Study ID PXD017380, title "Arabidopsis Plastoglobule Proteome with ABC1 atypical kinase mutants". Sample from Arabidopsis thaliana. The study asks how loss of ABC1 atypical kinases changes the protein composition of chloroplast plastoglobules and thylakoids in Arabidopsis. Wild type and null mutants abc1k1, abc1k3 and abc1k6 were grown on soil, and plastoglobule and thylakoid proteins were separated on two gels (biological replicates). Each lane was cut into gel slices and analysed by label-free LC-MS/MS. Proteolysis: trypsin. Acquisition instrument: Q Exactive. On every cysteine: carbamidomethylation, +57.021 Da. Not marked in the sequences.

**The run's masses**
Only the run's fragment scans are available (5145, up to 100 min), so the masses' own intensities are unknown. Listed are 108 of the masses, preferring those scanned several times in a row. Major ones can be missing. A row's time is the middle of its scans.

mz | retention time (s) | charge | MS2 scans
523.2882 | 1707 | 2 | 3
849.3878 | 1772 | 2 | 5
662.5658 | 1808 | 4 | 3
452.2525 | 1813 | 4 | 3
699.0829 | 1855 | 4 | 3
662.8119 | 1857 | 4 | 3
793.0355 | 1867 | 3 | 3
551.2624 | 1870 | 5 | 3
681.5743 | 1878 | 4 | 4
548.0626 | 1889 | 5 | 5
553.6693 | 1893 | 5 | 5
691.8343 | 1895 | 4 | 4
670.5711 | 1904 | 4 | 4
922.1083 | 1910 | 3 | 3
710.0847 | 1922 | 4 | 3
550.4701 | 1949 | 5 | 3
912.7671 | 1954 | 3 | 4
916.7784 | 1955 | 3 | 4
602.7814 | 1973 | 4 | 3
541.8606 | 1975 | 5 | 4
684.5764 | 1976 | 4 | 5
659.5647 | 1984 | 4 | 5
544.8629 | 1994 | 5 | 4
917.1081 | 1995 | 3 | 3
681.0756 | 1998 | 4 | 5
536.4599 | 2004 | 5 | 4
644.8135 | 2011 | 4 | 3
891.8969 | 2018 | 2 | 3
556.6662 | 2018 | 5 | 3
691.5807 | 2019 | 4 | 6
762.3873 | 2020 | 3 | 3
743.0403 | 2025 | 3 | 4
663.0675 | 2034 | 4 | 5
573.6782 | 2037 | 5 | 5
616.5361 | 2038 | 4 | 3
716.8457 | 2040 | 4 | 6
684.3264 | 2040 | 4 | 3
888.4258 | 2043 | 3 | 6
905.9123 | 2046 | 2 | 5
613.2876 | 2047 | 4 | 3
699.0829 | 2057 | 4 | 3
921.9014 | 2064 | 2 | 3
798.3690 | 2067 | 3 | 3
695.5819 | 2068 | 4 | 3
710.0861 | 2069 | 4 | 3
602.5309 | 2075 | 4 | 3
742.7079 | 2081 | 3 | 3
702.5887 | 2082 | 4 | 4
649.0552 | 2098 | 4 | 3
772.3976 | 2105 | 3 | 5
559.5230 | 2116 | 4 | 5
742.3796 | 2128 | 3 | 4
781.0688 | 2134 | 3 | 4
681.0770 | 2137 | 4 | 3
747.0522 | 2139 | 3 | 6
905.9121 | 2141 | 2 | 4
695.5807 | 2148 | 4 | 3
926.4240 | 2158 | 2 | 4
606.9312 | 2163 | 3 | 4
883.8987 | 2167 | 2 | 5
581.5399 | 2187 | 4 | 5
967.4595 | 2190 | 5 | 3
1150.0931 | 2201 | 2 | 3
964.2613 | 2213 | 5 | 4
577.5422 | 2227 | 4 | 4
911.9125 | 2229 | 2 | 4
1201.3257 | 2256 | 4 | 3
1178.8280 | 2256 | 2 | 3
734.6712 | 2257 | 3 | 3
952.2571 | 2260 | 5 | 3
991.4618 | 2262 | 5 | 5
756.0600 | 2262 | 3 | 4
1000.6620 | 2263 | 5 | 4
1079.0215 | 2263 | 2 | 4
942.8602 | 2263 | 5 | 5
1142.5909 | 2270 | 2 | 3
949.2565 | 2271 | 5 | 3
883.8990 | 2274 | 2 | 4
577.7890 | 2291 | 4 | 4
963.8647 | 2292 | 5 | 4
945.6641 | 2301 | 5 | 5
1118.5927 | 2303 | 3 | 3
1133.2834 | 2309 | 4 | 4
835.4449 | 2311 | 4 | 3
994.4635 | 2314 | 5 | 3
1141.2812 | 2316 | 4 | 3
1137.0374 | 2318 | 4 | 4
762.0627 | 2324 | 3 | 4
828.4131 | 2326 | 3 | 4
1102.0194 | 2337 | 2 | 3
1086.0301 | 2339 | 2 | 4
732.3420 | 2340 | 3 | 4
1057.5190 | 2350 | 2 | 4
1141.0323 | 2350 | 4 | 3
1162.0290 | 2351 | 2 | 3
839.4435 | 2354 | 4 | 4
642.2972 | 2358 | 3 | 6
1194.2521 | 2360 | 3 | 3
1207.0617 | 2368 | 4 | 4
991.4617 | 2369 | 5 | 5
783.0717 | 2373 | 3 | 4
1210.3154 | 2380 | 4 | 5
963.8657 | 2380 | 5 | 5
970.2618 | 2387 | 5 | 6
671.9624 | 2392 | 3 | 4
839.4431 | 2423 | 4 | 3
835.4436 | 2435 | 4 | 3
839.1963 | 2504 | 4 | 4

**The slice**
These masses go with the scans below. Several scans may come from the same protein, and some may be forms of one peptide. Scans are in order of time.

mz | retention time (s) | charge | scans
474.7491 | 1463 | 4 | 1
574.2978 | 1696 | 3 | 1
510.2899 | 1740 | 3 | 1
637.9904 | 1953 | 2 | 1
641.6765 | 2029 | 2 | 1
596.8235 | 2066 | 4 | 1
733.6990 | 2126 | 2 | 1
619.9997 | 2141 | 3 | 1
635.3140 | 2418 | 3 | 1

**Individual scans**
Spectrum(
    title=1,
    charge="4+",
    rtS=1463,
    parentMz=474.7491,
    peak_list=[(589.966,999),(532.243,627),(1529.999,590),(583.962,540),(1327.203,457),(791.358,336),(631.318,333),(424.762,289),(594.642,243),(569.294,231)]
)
Peptide matches:
1. KPARLPGFHTCVGGGGER, 60%
2. something else, 40%
Source protein: Monodehydroascorbate reductase, chloroplastic/mitochondrial (MDAR5, P92947), if the peptide is right
Ion assignments:
ion	m/z
y6	532.243
y17+++	589.966
y7	631.318
y8	791.358

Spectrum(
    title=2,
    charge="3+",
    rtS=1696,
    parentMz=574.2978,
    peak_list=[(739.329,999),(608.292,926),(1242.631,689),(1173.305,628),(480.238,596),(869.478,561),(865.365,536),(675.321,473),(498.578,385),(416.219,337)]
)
Peptide matches:
1. LKDLPASSGIMQTM(ox)GR, 55%
2. something else, 45%
Source protein: Adenylate kinase 5, chloroplastic (At5g35170, Q8VYL1), if the peptide is right
Ion assignments:
ion	m/z
y5	608.292
y6-CH4SO	675.321
y6	739.329
b9	869.478

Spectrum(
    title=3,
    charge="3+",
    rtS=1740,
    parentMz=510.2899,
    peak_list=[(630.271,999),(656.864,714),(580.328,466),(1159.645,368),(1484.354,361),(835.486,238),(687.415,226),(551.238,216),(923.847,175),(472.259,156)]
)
Peptide matches:
1. GKPSPDIFLEAAKR, 60%
2. something else, 40%
Source protein: Bifunctional riboflavin kinase/FMN phosphatase (FHY, Q84MD8), if the peptide is right
Ion assignments:
ion	m/z
y10++	580.328
y6	687.415
y10	1159.645

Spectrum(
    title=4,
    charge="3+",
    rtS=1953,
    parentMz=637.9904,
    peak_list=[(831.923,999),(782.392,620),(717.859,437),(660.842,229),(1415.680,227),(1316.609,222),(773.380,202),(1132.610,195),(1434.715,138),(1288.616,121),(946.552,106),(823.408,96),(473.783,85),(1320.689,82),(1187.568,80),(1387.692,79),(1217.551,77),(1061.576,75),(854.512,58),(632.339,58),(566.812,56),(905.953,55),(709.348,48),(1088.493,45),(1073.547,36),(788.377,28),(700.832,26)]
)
Peptide matches:
1. TFVENGMADGRLCIVTK isolated at M+1, 99%
Source protein: Monodehydroascorbate reductase, chloroplastic/mitochondrial (MDAR5, P92947)
Ion assignments:
ion	m/z
y8++	473.783
y10++	566.812
y11++	632.339
y12++	660.842
y13-NH3++	709.348
y13++	717.859
y14-H2O++	773.380
y14++	782.392
b15-H2O++	823.408
y15++	831.923
y8	946.552
y9	1061.576
y10	1132.610
y12	1320.689
y13	1434.715

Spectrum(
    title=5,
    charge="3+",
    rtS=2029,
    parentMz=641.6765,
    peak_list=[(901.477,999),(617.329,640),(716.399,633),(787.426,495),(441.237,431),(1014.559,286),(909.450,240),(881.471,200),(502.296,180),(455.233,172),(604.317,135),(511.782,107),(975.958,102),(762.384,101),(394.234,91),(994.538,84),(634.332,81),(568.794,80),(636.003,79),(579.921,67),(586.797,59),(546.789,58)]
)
Peptide matches:
1. RGYKEAGFLNAVDEVVR, 99%
Source protein: Glutamate--cysteine ligase, chloroplastic (GSH1, P46309)
Ion assignments:
ion	m/z
b8++	455.233
y4	502.296
b9++	511.782
b10++	568.794
b11++	604.317
y5	617.329
b5	634.332
p-NH3+++	636.003
y6	716.399
b7	762.384
y7	787.426
y8	901.477
b8	909.450
y9	1014.559

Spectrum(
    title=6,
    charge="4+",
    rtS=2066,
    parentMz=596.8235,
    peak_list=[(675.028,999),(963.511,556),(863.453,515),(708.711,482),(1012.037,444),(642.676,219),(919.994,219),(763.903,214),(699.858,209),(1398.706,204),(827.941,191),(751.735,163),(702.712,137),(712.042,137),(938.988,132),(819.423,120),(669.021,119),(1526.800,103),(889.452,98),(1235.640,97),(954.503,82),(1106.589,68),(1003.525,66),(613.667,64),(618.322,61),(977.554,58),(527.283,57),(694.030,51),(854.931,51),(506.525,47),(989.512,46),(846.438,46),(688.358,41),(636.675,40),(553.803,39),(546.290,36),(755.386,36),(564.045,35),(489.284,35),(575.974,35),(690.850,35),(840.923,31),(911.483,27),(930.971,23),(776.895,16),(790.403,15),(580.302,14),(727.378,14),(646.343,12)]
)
Peptide matches:
1. LFTPSLAQKYEELYRQNGVK, 99%
Source protein: Monodehydroascorbate reductase, chloroplastic/mitochondrial (MDAR5, P92947)
Ion assignments:
ion	m/z
y8++	489.284
y17++++	506.525
b5	546.290
y9++	553.803
y14+++	575.974
y15+++	613.667
y10++	618.322
y16+++	642.676
y17+++	675.028
y11-H2O++	690.850
y11++	699.858
y18+++	708.711
y12-NH3++	755.386
y12++	763.903
y13-NH3++	819.423
y13++	827.941
y14-NH3++	854.931
y14++	863.453
b15-H2O++	911.483
y15++	919.994
y16-H2O++	954.503
y16++	963.511
y8	977.554
y17-NH3++	1003.525
y17++	1012.037
y9	1106.589
y10	1235.640
y11	1398.706
y12	1526.800

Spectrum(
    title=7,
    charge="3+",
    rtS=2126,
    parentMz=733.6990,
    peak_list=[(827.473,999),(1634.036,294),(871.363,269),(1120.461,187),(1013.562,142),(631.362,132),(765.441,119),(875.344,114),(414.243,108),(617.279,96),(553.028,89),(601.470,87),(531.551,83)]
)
Peptide matches:
1. MACQIQAS(ph)RVFPVLEIEK, 60%
2. something else, 40%
Source protein: Ycf20-like protein (At1g65420, O80813), if the peptide is right
Ion assignments:
ion	m/z
y7++	414.243
y5	631.362
y7	827.473

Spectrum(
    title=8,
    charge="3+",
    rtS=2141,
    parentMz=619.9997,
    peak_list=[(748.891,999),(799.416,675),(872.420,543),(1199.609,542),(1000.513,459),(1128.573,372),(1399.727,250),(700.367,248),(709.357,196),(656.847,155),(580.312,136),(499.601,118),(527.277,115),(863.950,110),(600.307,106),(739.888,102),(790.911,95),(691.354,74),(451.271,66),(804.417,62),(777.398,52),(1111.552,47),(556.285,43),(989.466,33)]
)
Against scan 6, the neutral mass is about 526.29 Da lighter. Shifted by that mass: that scan's y8 to 451.271 (y3 here), y9 to 580.312 (y4 here), y10 to 709.357 (y5 here), y11 to 872.420 (y6 here), y12 to 1000.513 (y7 here).
Peptide matches:
1. LFTPSLAQKYEELYR, 99%
Source protein: Monodehydroascorbate reductase, chloroplastic/mitochondrial (MDAR5, P92947)
Ion assignments:
ion	m/z
y3	451.271
y12+++	499.601
y8-NH3++	556.285
y4	580.312
y9++	600.307
y10++	656.847
y5-H2O	691.354
y11++	700.367
y5	709.357
y12-H2O++	739.888
y12++	748.891
y13-NH3++	790.911
y13++	799.416
y14-H2O++	863.950
y6	872.420
y7	1000.513
y8-NH3	1111.552
y8	1128.573
y9	1199.609
y11	1399.727

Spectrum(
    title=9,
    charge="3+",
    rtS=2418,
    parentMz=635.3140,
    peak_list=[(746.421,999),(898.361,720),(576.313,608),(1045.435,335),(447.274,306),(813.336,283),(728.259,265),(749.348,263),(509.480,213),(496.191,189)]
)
Peptide matches:
1. AVAEEM(ox)GIGFLGIGFQPK + an aluminium ion in place of three protons (+23.958 Da) (site open), 40%
2. something else, 60%
Source protein: Glutamate--cysteine ligase, chloroplastic (GSH1, P46309), if the peptide is right
Ion assignments:
ion	m/z
y5	576.313
b7	728.259
y7	746.421
b9	898.361
b10	1045.435

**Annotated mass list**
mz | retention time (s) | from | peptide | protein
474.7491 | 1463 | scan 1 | KPARLPGFHTCVGGGGER (uncertain) | MDAR5, if the peptide is right
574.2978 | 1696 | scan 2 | LKDLPASSGIMQTM(ox)GR (uncertain) | At5g35170, if the peptide is right
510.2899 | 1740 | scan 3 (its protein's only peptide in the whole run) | GKPSPDIFLEAAKR (uncertain) | FHY, if the peptide is right (rests on one peptide)
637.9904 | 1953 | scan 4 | TFVENGMADGRLCIVTK isolated at M+1 | MDAR5
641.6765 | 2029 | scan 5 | RGYKEAGFLNAVDEVVR | GSH1
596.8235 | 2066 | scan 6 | LFTPSLAQKYEELYRQNGVK | MDAR5
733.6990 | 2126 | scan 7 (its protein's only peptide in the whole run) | MACQIQAS(ph)RVFPVLEIEK (uncertain) | At1g65420, if the peptide is right (rests on one peptide)
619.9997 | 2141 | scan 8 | LFTPSLAQKYEELYR | MDAR5
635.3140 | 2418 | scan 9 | AVAEEM(ox)GIGFLGIGFQPK, carrying an aluminium ion in place of three protons (+23.958 Da) at an undetermined site (only a guess) | GSH1, if the peptide is right

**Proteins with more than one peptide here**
- Scans 4, 6 and 8: 3 peptides of Monodehydroascorbate reductase, chloroplastic/mitochondrial (MDAR5, P92947). These scans cover residues 78-94 and 255-274 of its 493 residues. Scan 1 may belong here too.